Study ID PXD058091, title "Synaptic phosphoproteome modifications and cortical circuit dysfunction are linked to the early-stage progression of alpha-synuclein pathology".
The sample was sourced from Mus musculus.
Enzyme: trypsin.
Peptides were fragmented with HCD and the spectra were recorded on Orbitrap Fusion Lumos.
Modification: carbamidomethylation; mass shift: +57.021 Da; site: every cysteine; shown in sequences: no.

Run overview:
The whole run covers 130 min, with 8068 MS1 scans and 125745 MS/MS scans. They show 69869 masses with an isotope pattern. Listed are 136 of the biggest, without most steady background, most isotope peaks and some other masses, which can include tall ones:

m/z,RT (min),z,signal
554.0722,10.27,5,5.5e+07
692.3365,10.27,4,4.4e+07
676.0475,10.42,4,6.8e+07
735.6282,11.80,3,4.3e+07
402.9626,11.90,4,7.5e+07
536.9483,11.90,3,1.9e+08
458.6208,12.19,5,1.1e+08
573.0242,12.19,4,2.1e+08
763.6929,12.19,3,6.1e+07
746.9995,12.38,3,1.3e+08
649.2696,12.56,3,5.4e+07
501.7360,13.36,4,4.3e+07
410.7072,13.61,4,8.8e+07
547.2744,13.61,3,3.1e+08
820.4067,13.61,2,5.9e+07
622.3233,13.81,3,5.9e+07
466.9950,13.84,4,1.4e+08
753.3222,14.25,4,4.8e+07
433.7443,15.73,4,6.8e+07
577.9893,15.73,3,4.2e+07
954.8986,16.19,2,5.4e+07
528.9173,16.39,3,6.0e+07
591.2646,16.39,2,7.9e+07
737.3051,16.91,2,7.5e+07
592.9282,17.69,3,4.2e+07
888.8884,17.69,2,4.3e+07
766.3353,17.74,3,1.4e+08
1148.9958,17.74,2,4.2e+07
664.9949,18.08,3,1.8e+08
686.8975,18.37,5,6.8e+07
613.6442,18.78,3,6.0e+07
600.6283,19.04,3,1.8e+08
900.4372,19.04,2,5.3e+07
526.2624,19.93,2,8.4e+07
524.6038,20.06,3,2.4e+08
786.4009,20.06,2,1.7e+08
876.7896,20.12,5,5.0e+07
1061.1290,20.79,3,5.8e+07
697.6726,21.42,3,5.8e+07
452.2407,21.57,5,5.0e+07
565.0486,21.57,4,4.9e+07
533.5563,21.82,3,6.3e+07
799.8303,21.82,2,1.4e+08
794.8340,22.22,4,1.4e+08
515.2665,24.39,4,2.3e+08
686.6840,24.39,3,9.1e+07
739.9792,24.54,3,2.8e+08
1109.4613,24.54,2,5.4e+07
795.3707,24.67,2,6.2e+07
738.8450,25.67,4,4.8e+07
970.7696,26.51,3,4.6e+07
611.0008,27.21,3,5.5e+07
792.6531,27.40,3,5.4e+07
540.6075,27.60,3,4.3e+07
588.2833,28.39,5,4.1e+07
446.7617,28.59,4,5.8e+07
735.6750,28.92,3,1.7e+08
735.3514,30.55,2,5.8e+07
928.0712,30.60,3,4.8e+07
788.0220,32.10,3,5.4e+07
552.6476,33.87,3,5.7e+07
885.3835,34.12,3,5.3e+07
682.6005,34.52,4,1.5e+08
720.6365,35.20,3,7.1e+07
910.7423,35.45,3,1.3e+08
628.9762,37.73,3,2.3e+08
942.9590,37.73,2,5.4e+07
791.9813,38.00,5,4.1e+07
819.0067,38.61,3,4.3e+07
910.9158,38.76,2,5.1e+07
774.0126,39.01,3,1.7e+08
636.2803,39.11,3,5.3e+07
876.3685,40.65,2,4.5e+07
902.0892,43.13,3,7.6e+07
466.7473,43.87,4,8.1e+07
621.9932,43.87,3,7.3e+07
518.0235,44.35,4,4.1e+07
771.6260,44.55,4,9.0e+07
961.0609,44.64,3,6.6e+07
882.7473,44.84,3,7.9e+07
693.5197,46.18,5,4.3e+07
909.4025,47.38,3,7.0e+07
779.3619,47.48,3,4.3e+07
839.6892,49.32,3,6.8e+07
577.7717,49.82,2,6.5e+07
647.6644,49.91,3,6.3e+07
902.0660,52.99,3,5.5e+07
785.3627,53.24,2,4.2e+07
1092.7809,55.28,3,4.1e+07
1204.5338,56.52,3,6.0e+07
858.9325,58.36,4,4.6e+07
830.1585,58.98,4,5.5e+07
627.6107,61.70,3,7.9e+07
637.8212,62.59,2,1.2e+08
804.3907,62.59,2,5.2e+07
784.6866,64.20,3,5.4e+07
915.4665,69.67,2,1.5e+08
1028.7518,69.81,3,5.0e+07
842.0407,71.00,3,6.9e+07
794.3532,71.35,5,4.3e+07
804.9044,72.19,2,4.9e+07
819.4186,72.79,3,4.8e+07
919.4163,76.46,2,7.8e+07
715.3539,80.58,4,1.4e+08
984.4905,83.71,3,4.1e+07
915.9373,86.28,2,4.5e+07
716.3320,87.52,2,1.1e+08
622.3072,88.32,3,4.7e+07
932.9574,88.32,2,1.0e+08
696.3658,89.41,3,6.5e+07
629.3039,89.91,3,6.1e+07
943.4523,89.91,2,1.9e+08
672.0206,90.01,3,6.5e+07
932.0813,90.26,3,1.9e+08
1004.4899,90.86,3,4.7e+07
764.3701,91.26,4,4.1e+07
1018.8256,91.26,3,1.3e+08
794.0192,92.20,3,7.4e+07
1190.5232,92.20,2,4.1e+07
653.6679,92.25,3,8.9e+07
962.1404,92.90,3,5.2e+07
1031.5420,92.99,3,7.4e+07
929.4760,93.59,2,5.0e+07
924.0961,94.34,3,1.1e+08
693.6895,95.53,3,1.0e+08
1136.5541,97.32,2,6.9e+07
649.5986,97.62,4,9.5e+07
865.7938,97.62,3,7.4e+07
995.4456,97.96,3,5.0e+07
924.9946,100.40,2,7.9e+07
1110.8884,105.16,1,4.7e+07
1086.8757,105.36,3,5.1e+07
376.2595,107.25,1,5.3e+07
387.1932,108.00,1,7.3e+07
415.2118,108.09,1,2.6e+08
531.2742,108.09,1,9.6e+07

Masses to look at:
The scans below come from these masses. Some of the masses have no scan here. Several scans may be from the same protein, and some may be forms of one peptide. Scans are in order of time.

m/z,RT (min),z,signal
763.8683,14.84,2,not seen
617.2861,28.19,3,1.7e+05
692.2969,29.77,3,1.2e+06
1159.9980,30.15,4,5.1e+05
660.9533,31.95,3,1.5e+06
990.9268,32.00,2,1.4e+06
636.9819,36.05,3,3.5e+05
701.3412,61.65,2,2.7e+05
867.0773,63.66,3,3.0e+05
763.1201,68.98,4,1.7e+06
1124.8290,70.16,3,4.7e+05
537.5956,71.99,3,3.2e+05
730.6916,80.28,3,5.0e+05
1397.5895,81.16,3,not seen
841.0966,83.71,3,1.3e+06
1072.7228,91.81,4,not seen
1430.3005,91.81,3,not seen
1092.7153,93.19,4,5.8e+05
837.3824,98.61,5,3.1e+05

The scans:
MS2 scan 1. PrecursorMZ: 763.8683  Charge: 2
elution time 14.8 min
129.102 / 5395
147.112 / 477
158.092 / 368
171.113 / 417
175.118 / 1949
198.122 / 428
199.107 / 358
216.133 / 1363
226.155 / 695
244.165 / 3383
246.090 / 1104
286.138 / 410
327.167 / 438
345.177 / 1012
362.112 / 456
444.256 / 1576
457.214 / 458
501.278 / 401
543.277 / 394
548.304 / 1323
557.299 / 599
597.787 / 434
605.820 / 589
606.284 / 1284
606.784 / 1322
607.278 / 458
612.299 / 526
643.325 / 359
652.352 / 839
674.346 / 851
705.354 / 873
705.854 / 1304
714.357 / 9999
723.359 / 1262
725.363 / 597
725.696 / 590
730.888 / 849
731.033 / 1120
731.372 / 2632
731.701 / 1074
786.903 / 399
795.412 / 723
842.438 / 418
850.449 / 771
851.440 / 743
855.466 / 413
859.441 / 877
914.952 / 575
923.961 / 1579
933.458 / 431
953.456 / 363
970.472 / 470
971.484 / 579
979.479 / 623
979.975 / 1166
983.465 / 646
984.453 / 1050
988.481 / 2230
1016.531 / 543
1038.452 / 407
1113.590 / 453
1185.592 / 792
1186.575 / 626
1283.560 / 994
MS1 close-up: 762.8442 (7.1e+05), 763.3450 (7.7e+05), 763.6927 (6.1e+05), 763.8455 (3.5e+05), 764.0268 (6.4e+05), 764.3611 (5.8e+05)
Interpretation: MNLSKS[+79.9663]PTKTDPK, 50% / MNLSKSPTKT[+79.9663]DPK, 20% / MNLS[+79.9663]KSPTKTDPK, 15% / MNLSKSPT[+79.9663]KTDPK, 5%
Same sequence; the site is what is uncertain.
Assignments (best match):
129.10 → y1-H2O+
147.11 → y1+
226.16 → y2-H2O+
244.17 → y2+
246.09 → b2+
643.33 → b6-H3PO4+
855.47 → y8-H3PO4+
1185.59 → b11-H3PO4+
1283.56 → b11+

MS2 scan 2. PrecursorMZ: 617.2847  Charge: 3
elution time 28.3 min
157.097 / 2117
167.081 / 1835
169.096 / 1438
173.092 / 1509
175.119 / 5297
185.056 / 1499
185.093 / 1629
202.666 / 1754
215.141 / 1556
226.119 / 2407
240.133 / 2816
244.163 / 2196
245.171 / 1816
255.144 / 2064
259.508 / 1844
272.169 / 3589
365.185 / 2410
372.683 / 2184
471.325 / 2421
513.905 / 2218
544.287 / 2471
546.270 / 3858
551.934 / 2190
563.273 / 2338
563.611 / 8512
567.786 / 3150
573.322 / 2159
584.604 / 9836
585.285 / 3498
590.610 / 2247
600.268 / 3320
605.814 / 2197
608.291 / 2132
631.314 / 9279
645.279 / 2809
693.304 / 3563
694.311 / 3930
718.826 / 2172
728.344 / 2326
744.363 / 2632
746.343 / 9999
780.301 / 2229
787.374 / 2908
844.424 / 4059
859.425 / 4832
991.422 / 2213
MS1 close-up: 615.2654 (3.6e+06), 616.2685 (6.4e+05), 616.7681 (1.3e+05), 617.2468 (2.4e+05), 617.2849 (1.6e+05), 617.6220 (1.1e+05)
Interpretation: RHS[+79.9663]IAVSCLDSGSQPR, 98%
Assignments:
175.12 → y1+
255.14 → y2-NH3+
272.17 → y2+
372.68 → b6++
544.29 → y5+
631.31 → y6+
645.28 → b5+
728.34 → y7-H2O+
744.36 → b6+
746.34 → y7+
859.43 → y8+
991.42 → b8+

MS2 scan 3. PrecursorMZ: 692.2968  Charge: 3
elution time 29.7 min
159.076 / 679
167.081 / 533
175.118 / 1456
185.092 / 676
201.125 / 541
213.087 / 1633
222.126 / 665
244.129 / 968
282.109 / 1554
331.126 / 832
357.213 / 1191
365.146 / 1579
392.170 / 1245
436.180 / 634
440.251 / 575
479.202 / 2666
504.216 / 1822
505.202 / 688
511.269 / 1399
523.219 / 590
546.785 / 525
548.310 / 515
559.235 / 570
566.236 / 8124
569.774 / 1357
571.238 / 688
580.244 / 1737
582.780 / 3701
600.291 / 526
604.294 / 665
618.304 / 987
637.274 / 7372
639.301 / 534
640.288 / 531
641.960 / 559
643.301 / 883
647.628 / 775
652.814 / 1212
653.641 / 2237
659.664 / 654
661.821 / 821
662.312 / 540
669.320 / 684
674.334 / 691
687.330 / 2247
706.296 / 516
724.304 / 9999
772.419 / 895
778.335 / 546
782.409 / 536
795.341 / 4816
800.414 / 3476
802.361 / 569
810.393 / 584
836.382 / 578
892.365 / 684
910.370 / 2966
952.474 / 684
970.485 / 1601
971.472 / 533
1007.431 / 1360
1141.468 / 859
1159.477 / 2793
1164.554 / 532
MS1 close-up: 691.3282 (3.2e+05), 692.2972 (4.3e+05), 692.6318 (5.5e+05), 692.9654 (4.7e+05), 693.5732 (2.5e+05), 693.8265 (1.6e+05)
Interpretation: KDLTGGDLTS[+79.9663]PDASASSCGR, 75% / KDLTGGDLT[+79.9663]SPDASASSCGR, 25%
Same sequence; the site is what is uncertain.
Assignments (best match):
159.08 → int. TG
175.12 → y1+
185.09 → int. PD-CO
213.09 → int. PD
244.13 → b2+
331.13 → int. TGGD
357.21 → b3+
392.17 → y3+
440.25 → b4-H2O+
479.20 → y4+
504.22 → y10++
566.24 → y5+
637.27 → y6+
669.32 → b7-H2O+
687.33 → b7+
706.30 → y7-H2O+
724.30 → y7+
772.42 → a8+
782.41 → b8-H2O+
795.34 → y8+
800.41 → b8+
892.37 → y9-H2O+
910.37 → y9+
970.49 → b10-H3PO4+

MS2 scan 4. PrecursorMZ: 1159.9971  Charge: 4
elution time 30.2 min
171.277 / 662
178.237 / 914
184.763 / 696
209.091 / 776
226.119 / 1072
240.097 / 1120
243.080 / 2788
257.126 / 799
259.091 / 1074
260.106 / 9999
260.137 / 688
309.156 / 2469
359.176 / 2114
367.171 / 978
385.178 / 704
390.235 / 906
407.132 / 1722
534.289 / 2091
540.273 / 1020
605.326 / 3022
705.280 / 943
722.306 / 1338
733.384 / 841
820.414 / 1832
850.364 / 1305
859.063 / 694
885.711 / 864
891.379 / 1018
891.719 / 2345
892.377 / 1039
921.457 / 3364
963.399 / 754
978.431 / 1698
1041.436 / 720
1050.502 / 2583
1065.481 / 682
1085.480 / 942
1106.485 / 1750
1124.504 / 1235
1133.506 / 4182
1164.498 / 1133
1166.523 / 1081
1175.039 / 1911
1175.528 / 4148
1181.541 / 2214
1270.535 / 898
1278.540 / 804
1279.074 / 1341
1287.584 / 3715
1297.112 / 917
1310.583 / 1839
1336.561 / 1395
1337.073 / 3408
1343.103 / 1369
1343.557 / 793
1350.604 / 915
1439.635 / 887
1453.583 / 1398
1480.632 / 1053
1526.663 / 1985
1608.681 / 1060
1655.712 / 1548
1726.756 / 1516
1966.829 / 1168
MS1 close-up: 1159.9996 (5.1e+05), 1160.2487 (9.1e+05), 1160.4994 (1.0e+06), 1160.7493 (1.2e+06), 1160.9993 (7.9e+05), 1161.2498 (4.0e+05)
Interpretation: MQVDQEEPHTEEQQQQPQT[+79.9663]PAENKAESEEMETSQAGSKDK, 99%
Assignments:
226.12 → int. QP
243.08 → b2-NH3+
257.13 → int. QQ
259.09 → int. EE
260.11 → b2+
359.18 → b3+
390.24 → y3+
407.13 → int. PQT[+79.9663]
534.29 → y5+
605.33 → y6+
722.31 → int. PHTEEQ
733.38 → y7+
820.41 → y8+
891.38 → y24+++
891.72 → y24+++ isotope
921.46 → y9+
1050.50 → y10+
1124.50 → y21-H2O++
1133.51 → y21++
1164.50 → y11-NH3+
1175.04 → y22-H3PO4++
1181.54 → y11+
1270.54 → b21++
1287.58 → y24-H3PO4++
1310.58 → y12+
1336.56 → y24++
1337.07 → y24++ isotope
1343.10 → b23-H3PO4++
1439.64 → y13+
1453.58 → b12+
1526.66 → y14+
1655.71 → y15+
1726.76 → y16+

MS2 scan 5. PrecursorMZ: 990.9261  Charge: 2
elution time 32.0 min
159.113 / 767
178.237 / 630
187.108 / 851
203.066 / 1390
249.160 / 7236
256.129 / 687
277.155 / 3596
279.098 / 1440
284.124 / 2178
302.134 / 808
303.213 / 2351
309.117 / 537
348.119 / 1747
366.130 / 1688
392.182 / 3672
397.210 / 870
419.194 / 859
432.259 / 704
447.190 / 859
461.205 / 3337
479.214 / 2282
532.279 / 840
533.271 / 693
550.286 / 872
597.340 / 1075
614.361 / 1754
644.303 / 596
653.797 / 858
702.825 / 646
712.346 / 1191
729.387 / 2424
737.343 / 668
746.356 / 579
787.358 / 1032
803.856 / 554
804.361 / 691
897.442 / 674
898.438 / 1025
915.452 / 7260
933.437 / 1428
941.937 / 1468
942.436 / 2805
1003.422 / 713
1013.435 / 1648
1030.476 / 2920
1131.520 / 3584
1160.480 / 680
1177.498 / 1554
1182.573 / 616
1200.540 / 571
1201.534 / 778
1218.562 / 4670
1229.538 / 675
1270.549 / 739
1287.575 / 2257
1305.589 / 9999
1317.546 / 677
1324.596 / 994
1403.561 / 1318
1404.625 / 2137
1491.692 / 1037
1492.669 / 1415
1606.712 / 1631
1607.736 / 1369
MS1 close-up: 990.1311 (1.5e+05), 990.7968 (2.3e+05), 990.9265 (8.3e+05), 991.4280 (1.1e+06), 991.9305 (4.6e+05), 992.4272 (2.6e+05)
Interpretation: LYDSVSSTDGEDS[+79.9663]LERK, 99%
Assignments:
159.11 → int. SV-CO
187.11 → int. SV
203.07 → int. DS
249.16 → a2+
277.16 → b2+
279.10 → int. YD
284.12 → int. DSV-H2O
302.13 → int. DSV
303.21 → y2+
348.12 → int. YDS-H2O
366.13 → int. YDS
392.18 → b3+
432.26 → y3+
461.21 → b4-H2O+
479.21 → b4+
614.36 → y5-H3PO4+
702.83 → y13-H3PO4++
712.35 → y5+
729.39 → y6-H3PO4+
746.36 → y14-H3PO4++
803.86 → y15-H3PO4++
804.36 → y15-H3PO4++ isotope
915.45 → y8-H3PO4+
941.94 → precursor-H3PO4++
942.44 → precursor-H3PO4++ isotope
1013.44 → y8+
1030.48 → y9-H3PO4+
1131.52 → y10-H3PO4+
1218.56 → y11-H3PO4+
1305.59 → y12-H3PO4+
1403.56 → y12+
1491.69 → y14-H3PO4+
1606.71 → y15-H3PO4+

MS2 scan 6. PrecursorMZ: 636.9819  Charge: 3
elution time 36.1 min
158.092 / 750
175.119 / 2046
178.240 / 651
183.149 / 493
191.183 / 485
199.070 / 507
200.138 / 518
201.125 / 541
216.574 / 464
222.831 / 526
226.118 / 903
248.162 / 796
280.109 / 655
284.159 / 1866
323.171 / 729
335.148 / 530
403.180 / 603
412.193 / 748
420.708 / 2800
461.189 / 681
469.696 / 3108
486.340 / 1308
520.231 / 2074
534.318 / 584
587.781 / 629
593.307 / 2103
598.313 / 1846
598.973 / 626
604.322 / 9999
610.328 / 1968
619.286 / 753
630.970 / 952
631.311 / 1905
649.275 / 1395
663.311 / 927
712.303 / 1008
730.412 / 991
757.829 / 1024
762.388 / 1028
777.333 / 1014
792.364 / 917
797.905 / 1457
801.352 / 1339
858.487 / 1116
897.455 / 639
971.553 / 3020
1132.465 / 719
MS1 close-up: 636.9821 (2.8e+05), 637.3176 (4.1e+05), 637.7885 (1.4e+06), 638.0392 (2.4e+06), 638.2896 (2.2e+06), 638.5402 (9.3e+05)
Interpretation: GRRQS[+79.9663]GTDLQEDVIVR, 85% / GRRQSGT[+79.9663]DLQEDVIVR, 5%
Same sequence; the site is what is uncertain.
Assignments (best match):
158.09 → y1-NH3+
175.12 → y1+
284.16 → b5-H3PO4++
403.18 → b7-H2O++
420.71 → b8-H3PO4++
469.70 → b8++
486.34 → y4+
604.32 → precursor-H3PO4+++
631.31 → precursor-NH3+++
663.31 → b12-H3PO4++
712.30 → b12++
730.41 → y6+
971.55 → y8+

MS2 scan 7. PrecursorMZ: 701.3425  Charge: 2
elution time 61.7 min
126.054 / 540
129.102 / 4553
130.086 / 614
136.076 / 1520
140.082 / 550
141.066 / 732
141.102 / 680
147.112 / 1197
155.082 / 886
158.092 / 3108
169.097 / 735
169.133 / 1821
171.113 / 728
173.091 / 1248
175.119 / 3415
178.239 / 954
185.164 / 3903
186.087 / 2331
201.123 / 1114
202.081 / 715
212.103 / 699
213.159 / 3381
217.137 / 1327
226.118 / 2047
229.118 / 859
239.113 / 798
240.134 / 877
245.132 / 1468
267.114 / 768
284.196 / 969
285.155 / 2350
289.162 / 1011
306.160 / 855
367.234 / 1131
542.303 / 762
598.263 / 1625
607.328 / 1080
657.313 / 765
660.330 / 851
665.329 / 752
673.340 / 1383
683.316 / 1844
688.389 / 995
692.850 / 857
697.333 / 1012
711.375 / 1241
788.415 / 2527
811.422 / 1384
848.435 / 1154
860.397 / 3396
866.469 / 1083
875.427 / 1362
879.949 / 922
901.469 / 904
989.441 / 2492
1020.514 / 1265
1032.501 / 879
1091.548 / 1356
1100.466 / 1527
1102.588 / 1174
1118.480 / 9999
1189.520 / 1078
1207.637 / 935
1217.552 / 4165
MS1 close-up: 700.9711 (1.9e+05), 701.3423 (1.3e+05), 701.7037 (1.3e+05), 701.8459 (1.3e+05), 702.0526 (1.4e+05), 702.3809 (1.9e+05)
Interpretation: VLATAFDT[+79.9663]TLGGR, 55% / VLATAFDTT[+79.9663]LGGR, 30%
Same sequence; the site is what is uncertain.
Assignments (best match):
158.09 → y1-NH3+
175.12 → y1+
185.16 → a2+
213.16 → b2+
284.20 → b3+
289.16 → y3+
367.23 → b4-H2O+
1020.51 → y10-H3PO4+
1091.55 → y11-H3PO4+
1100.47 → y10-H2O+
1118.48 → y10+
1189.52 → y11+
Likely co-fragmented peptide: NAVEEYVYEMR (2+), giving b2+ 186.09, b3+ 285.16, y2+ 306.16, y4+ 598.26, y5+ 697.33, y6+ 860.40, y7+ 989.44, y9+ 1217.55

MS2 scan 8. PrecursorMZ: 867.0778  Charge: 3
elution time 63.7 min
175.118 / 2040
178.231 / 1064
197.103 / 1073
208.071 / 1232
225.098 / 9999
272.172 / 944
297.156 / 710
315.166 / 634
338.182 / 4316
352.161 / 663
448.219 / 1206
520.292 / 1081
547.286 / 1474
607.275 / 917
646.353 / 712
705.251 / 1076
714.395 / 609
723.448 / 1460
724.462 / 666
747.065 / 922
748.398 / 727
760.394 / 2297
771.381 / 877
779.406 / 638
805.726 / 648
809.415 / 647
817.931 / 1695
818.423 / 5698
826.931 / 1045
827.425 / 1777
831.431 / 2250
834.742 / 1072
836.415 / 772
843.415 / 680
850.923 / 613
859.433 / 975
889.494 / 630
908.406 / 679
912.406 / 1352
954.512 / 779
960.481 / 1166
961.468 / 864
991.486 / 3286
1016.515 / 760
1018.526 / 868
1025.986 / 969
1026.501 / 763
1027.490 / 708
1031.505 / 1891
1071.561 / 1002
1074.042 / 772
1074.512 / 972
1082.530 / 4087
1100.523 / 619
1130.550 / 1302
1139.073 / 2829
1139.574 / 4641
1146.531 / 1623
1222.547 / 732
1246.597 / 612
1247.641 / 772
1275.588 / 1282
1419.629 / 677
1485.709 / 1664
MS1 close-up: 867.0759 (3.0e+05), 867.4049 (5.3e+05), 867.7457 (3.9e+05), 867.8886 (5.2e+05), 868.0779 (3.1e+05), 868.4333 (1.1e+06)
Interpretation: SHILS[+79.9663]PRNEPLEDAEANVVGSER, 99%
Assignments:
175.12 → y1+
197.10 → a2+
225.10 → b2+
315.17 → y6-NH3++
338.18 → b3+
448.22 → y4+
520.29 → b5-H3PO4+
547.29 → y5+
646.35 → y6+
760.39 → y7+
771.38 → b14-H3PO4++
831.43 → y8+
960.48 → y9+
991.49 → y18++
1016.52 → b9-H3PO4+
1025.99 → y19-H3PO4++
1031.51 → y10+
1082.53 → y20-H3PO4++
1139.07 → y21-H3PO4++
1139.57 → y21-H3PO4++ isotope
1146.53 → y11+
1275.59 → y12+
1485.71 → y14+

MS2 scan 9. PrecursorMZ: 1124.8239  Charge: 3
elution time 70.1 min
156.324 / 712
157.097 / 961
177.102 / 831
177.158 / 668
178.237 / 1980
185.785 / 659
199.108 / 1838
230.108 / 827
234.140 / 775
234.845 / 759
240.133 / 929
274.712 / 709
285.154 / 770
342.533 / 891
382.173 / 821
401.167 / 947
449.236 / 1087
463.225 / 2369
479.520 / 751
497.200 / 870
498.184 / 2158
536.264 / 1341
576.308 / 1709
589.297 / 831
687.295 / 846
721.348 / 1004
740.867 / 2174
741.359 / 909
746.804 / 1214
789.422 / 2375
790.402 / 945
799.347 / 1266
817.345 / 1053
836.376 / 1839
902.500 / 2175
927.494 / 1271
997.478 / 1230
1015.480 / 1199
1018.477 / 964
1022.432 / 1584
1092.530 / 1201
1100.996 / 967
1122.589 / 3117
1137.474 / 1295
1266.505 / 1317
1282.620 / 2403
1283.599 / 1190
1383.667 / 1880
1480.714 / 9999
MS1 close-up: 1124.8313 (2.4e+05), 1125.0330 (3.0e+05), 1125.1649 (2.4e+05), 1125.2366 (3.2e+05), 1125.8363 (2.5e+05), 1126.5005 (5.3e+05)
Interpretation: KKPS[+79.9663]TDEQTS[+79.9663]SAEEDVPTCGYLNVLSNSR, 15% / KKPS[+79.9663]TDEQTSS[+79.9663]AEEDVPTCGYLNVLSNSR, 15% / KKPSTDEQTS[+79.9663]S[+79.9663]AEEDVPTCGYLNVLSNSR, 10% / KKPSTDEQT[+79.9663]S[+79.9663]SAEEDVPTCGYLNVLSNSR, 10%
Same sequence; the site is what is uncertain.
Assignments (best match):
199.11 → int. PT
463.23 → y4+
576.31 → y5+
740.87 → y13++
789.42 → y7+
790.40 → y14++
902.50 → y8+
1122.59 → y10+
1282.62 → y11+
1383.67 → y12+
1480.71 → y13+

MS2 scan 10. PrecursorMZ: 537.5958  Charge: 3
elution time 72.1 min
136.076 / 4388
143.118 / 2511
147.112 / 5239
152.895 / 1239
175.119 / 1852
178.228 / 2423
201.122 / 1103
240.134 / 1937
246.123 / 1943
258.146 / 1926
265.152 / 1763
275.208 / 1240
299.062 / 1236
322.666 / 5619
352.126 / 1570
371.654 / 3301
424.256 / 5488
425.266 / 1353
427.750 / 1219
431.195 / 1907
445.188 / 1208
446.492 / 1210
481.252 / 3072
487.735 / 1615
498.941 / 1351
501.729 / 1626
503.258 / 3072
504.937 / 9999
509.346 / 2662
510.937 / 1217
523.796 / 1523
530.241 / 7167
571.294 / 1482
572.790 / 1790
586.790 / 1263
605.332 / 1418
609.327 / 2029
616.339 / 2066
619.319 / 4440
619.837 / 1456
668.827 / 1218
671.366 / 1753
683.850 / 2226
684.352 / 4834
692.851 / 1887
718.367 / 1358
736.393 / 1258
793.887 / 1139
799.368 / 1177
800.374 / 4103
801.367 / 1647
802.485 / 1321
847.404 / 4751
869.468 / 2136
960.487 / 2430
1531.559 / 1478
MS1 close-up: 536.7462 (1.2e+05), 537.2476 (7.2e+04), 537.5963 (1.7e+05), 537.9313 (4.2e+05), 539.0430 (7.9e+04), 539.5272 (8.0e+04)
Interpretation: RRFS[+79.9663]DFLGLYEK, 99%
Assignments:
136.08 → Imm-Y
147.11 → y1+
258.15 → y2-H2O+
265.15 → b4-H3PO4++
322.67 → b5-H3PO4++
371.65 → b5++
445.19 → b6++
481.25 → b8-H3PO4++
501.73 → b7++
504.94 → precursor-H3PO4+++
530.24 → b8++
586.79 → b9++
609.33 → y5+
619.32 → b10-H3PO4++
683.85 → b11-H3PO4++
869.47 → y7+

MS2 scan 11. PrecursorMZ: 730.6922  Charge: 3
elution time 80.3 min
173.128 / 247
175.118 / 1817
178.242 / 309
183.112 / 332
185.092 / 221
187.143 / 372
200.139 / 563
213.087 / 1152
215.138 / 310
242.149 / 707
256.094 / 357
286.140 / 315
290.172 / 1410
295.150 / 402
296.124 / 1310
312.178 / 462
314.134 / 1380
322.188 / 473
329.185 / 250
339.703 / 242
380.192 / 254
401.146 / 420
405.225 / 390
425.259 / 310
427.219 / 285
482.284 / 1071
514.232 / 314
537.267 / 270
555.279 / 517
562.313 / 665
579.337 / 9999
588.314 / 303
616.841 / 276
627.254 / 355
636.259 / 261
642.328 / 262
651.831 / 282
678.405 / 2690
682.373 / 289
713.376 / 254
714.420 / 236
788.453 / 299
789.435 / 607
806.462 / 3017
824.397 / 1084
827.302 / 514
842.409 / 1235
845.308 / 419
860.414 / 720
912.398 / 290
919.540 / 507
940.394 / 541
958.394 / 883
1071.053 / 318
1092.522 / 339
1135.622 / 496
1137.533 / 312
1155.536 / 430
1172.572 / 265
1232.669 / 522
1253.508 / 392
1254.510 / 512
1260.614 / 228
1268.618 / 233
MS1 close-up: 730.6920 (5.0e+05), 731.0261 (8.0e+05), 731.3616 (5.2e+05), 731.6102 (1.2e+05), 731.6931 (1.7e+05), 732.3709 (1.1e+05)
Interpretation: EAKS[+79.9663]SFDLPDTLQVPGLHR, 65% / EAKSS[+79.9663]FDLPDTLQVPGLHR, 30%
Same sequence; the site is what is uncertain.
Assignments (best match):
175.12 → y1+
185.09 → int. PD-CO
187.14 → int. TL-CO
200.14 → int. AK
213.09 → int. PD
215.14 → int. TL
242.15 → int. LQ
290.17 → y5++
295.15 → y2-NH3+
296.12 → int. PDT-H2O
312.18 → y2+
314.13 → int. PDT
329.19 → b3+
339.70 → y6++
405.23 → int. PGLH
425.26 → y3+
427.22 → int. LPDT
482.28 → y4+
555.28 → int. PDTLQ
562.31 → y5-NH3+
579.34 → y5+
616.84 → y11++
627.25 → b11-H2O++
636.26 → b11++
678.41 → y6+
789.44 → y7-NH3+
806.46 → y7+
827.30 → b7-H2O+
845.31 → b7+
860.41 → b8-H3PO4+
919.54 → y8+
958.39 → b8+
1135.62 → y10+
1232.67 → y11+
1253.51 → b11-H2O+
1254.51 → b11-H2O+ isotope

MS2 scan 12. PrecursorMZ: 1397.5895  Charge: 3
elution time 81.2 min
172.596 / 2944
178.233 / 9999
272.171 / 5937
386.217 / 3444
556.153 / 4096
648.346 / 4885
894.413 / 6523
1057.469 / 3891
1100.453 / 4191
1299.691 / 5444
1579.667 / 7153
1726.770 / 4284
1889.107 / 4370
Interpretation: no confident match

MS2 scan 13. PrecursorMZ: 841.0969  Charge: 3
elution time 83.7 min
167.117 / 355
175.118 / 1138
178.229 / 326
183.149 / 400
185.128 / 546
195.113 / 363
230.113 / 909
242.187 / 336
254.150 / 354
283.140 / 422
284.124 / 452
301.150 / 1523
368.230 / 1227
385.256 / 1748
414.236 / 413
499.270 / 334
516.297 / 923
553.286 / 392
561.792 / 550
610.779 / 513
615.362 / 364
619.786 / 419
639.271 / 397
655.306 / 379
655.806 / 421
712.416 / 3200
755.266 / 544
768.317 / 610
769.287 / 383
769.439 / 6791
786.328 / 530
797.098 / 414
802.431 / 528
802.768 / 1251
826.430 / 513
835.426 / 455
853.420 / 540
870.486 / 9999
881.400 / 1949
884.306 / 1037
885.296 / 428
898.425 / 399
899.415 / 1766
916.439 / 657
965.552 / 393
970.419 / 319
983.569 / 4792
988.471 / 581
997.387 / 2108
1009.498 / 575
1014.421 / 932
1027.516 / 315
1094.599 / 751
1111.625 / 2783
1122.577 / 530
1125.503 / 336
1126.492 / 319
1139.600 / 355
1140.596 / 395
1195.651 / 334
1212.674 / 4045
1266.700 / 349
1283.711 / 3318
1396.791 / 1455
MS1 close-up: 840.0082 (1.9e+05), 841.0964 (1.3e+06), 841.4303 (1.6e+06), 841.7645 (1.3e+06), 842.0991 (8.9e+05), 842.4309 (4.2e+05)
Interpretation: KGDS[+79.9663]SAEELKLATQLTGPVMPIR, 55% / KGDSS[+79.9663]AEELKLATQLTGPVMPIR, 45%
Same sequence; the site is what is uncertain.
Assignments (best match):
175.12 → y1+
185.13 → int. LA
230.11 → int. TQ
242.19 → int. LK
254.15 → int. GPV
283.14 → b3-H2O+
284.12 → b3-NH3+
301.15 → b3+
368.23 → y3-NH3+
385.26 → y3+
414.24 → int. LATQ
499.27 → y4-NH3+
516.30 → y4+
610.78 → b11-H2O++
615.36 → y5+
619.79 → b11++
655.31 → b12++
655.81 → b12++ isotope
712.42 → y6+
755.27 → b7+
769.44 → y7+
786.33 → b8-H3PO4+
835.43 → precursor-NH3+++
870.49 → y8+
884.31 → b8+
899.42 → b9-H3PO4+
965.55 → y9-H2O+
983.57 → y9+
997.39 → b9+
1027.52 → b10-H3PO4+
1094.60 → y10-NH3+
1111.63 → y10+
1140.60 → b11-H3PO4+
1195.65 → y11-NH3+
1212.67 → y11+
1266.70 → y12-NH3+
1283.71 → y12+
1396.79 → y13+

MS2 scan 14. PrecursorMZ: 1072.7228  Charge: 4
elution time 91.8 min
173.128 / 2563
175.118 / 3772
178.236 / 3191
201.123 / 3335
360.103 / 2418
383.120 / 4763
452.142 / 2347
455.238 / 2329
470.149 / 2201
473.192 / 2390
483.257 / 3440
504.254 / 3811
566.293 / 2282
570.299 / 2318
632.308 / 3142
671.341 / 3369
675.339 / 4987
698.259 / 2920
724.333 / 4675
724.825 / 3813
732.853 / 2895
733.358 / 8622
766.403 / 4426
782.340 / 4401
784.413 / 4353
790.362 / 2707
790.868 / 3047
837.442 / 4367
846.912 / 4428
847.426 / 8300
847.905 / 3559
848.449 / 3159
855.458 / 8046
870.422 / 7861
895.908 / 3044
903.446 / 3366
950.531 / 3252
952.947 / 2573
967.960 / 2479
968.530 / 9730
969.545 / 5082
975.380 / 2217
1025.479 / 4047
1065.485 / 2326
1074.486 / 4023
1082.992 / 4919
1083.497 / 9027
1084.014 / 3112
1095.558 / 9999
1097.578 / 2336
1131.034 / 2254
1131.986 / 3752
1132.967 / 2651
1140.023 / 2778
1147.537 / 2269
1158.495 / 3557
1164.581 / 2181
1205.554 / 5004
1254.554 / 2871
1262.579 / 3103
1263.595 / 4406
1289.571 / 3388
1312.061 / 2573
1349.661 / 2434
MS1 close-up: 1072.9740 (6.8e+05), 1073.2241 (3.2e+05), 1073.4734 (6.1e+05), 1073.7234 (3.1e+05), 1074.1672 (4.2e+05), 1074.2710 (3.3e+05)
Interpretation: TPGLSQSLALSSDES[+79.9663]LDMIDDEILDDGQS[+79.9663]PKHTQSQNR, 50% / TPGLSQSLALSS[+79.9663]DESLDMIDDEILDDGQS[+79.9663]PKHTQSQNR, 35% / TPGLSQSLALS[+79.9663]SDESLDMIDDEILDDGQS[+79.9663]PKHTQSQNR, 10%
Same sequence; the site is what is uncertain.
Assignments (best match):
173.13 → int. LS-CO
175.12 → y1+
201.12 → int. LS
360.10 → int. DDE
473.19 → int. IDDE
483.26 → int. PGLSQ
504.25 → y4+
566.29 → b6-H2O+
632.31 → y5+
671.34 → b7+
675.34 → y12-H3PO4++
724.33 → y12++
732.85 → y13-H3PO4++
733.36 → y6+
766.40 → b8-H2O+
784.41 → b8+
790.36 → y14-H3PO4++
790.87 → y14-H3PO4++ isotope
837.44 → b9-H2O+
846.91 → y15-H3PO4++
855.46 → b9+
870.42 → y7+
895.91 → y15++
903.45 → y16-H3PO4++
950.53 → b10-H2O+
967.96 → y17-H3PO4++
968.53 → b10+
1025.48 → y18-H3PO4++
1065.49 → y18-H2O++
1074.49 → y18++
1082.99 → y19-H3PO4++
1083.50 → y19-H3PO4++ isotope
1095.56 → y9+
1131.99 → y19++
1164.58 → y10-H3PO4+
1262.58 → y10+
1349.66 → y12-H3PO4+

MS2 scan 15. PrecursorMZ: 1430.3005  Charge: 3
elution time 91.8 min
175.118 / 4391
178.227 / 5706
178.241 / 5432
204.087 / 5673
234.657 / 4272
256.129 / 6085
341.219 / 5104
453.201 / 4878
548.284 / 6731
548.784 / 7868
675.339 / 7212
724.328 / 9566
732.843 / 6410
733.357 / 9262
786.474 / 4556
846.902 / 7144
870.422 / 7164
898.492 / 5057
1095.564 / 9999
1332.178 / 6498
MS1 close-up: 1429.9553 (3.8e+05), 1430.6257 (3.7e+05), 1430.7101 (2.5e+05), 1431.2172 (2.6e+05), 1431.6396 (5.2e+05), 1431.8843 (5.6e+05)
Interpretation: TPGLSQS[+79.9663]LALSSDESLDMIDDEILDDGQS[+79.9663]PKHTQSQNR picked at isotope +1, 15% / TPGLSQSLALS[+79.9663]SDESLDMIDDEILDDGQS[+79.9663]PKHTQSQNR picked at isotope +1, 10% / TPGLSQSLALSS[+79.9663]DESLDMIDDEILDDGQS[+79.9663]PKHTQSQNR picked at isotope +1, 10% / TPGLS[+79.9663]QSLALSSDESLDMIDDEILDDGQS[+79.9663]PKHTQSQNR picked at isotope +1, 10%
Same sequence; the site is what is uncertain.
Assignments (best match):
175.12 → y1+
256.13 → b3+
548.28 → y9++
548.78 → y9++ isotope
675.34 → y12-H3PO4++
724.33 → y12++
732.84 → y13-H3PO4++
733.36 → y6+
846.90 → y15-H3PO4++
870.42 → y7+
1095.56 → y9+

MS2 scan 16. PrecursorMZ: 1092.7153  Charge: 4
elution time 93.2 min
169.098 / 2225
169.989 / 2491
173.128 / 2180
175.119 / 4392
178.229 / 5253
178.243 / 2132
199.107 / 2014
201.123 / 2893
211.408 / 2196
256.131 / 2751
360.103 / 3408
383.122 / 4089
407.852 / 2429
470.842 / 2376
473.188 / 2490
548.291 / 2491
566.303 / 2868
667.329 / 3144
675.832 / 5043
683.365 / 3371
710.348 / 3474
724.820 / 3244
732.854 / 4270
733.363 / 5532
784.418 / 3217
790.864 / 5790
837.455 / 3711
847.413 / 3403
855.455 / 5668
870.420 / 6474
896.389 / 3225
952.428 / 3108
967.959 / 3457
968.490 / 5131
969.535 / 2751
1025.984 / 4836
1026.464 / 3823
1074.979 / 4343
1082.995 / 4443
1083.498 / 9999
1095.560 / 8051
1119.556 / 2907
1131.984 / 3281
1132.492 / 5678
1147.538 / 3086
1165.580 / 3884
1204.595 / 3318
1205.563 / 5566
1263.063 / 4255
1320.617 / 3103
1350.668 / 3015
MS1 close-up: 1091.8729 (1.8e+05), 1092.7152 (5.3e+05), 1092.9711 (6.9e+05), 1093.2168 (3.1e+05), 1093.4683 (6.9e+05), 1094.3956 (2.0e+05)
Interpretation: TPGLSQSLALS[+79.9663]S[+79.9663]DESLDMIDDEILDDGQS[+79.9663]PKHTQSQNR, 40% / TPGLSQSLALSS[+79.9663]DES[+79.9663]LDMIDDEILDDGQS[+79.9663]PKHTQSQNR, 25% / TPGLSQSLALS[+79.9663]SDES[+79.9663]LDMIDDEILDDGQS[+79.9663]PKHTQSQNR, 20%
Same sequence; the site is what is uncertain.
Assignments (best match):
175.12 → y1+
199.11 → b2+
256.13 → b3+
360.10 → int. DDE
473.19 → int. IDDE
548.29 → y9++
566.30 → b6-H2O+
732.85 → y13-H3PO4++
733.36 → y6+
784.42 → b8+
837.46 → b9-H2O+
855.46 → b9+
870.42 → y7+
952.43 → y16++
967.96 → y17-H3PO4++
1083.00 → y19-H3PO4++
1083.50 → y19-H3PO4++ isotope
1095.56 → y9+
1131.98 → y19++
1132.49 → y19++ isotope

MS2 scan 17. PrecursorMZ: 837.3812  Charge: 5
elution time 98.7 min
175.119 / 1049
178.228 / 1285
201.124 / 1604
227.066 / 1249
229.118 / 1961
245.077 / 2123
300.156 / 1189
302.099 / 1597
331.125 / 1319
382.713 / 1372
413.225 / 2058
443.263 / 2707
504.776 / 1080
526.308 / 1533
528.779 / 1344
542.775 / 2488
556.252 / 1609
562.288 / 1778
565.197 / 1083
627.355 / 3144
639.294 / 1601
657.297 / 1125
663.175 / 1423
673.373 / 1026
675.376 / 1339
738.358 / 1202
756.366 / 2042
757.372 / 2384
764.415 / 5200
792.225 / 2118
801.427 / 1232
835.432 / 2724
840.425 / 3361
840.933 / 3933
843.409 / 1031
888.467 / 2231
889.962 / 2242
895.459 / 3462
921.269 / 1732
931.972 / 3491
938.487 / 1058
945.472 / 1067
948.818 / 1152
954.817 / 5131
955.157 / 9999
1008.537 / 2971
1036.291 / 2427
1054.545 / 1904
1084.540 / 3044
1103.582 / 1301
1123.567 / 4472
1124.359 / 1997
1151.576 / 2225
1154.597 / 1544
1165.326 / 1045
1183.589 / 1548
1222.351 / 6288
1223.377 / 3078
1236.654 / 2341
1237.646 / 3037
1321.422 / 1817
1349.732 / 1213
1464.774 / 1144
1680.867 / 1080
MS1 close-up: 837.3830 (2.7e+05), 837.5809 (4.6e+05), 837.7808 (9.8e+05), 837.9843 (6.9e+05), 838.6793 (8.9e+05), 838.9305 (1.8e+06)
Interpretation: GGHS[+79.9663]DEEEDEGVPASYHTVSLQVSQDLLDLMHTLHTR, 99%
Assignments:
175.12 → y1+
201.12 → int. TV
227.07 → int. DE-H2O
229.12 → int. DL
245.08 → int. DE
302.10 → int. DEG
331.13 → int. SQD
382.71 → y6++
413.23 → y3+
504.78 → y8++
526.31 → y4+
556.25 → int. PASYH
562.29 → y9++
565.20 → b6-H3PO4+
627.36 → y5+
657.30 → int. PASYHT
663.18 → b6+
675.38 → y11++
764.42 → y6+
792.23 → b7+
840.43 → y14++
840.93 → y14++ isotope
889.96 → y15++
895.46 → y7+
921.27 → b8+
945.47 → y16-NH3++
954.82 → y25+++
955.16 → y25+++ isotope
1008.54 → y8+
1036.29 → b9+
1103.58 → y19++
1123.57 → y9+
1124.36 → b11-H3PO4+
1165.33 → b10+
1222.35 → b11+
1236.65 → y10+
1321.42 → b12+
1349.73 → y11+
1464.77 → y12+

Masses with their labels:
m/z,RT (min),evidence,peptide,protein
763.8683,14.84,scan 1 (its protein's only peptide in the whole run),MNLSKS[+79.9663]PTKTDPK (site uncertain),Znf326 (rests on one peptide)
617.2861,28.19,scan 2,RHS[+79.9663]IAVSCLDSGSQPR,Cacna1g
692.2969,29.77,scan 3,KDLTGGDLTS[+79.9663]PDASASSCGR (site uncertain),Ppp1r9a
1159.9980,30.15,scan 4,MQVDQEEPHTEEQQQQPQT[+79.9663]PAENKAESEEMETSQAGSKDK,Hspa4
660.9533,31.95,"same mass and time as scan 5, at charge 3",LYDSVSSTDGEDS[+79.9663]LERK,Ppp1r9a
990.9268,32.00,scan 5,LYDSVSSTDGEDS[+79.9663]LERK,Ppp1r9a
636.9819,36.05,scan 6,GRRQS[+79.9663]GTDLQEDVIVR (site uncertain),Myo9a
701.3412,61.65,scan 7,VLATAFDT[+79.9663]TLGGR (site uncertain),Hspa4
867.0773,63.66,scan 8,SHILS[+79.9663]PRNEPLEDAEANVVGSER,Ppp1r9a
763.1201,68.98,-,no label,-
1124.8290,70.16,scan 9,KKPS[+79.9663]TDEQTS[+79.9663]SAEEDVPTCGYLNVLSNSR (only a guess),"Afap1, if the peptide is right"
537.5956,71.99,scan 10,RRFS[+79.9663]DFLGLYEK,Snx1
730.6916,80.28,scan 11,EAKS[+79.9663]SFDLPDTLQVPGLHR (site uncertain),Cacna1g
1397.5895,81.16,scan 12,no label,-
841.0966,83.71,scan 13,KGDS[+79.9663]SAEELKLATQLTGPVMPIR (site uncertain),Rpl13
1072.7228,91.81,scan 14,TPGLSQSLALSSDES[+79.9663]LDMIDDEILDDGQS[+79.9663]PKHTQSQNR (site uncertain),Ppp1r9a
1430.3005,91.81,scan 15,TPGLSQS[+79.9663]LALSSDESLDMIDDEILDDGQS[+79.9663]PKHTQSQNR picked at isotope +1 (only a guess),"Ppp1r9a, if the peptide is right"
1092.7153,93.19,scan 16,TPGLSQSLALS[+79.9663]S[+79.9663]DESLDMIDDEILDDGQS[+79.9663]PKHTQSQNR (site uncertain),Ppp1r9a
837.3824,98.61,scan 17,GGHS[+79.9663]DEEEDEGVPASYHTVSLQVSQDLLDLMHTLHTR,Gbf1

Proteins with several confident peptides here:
- Scans 2 and 11: 2 peptides of Voltage-dependent T-type calcium channel subunit alpha (Cacna1g, Q5SUF7). These scans cover residues 1168-1186 and 2271-2286 of its 2381 residues.
- Scans 3, 5, 8, 14 and 16: 4 peptides of Neurabin-1 (Ppp1r9a, Q7TN74). These scans cover residues 335-357, 363-382, 904-920 and 947-984 of its 1095 residues. Scan 15 may belong here too.
- Scans 4 and 7: 2 peptides of Heat shock 70 kDa protein 4 (Hspa4, Q61316). These scans cover residues 222-234 and 522-561 of its 841 residues.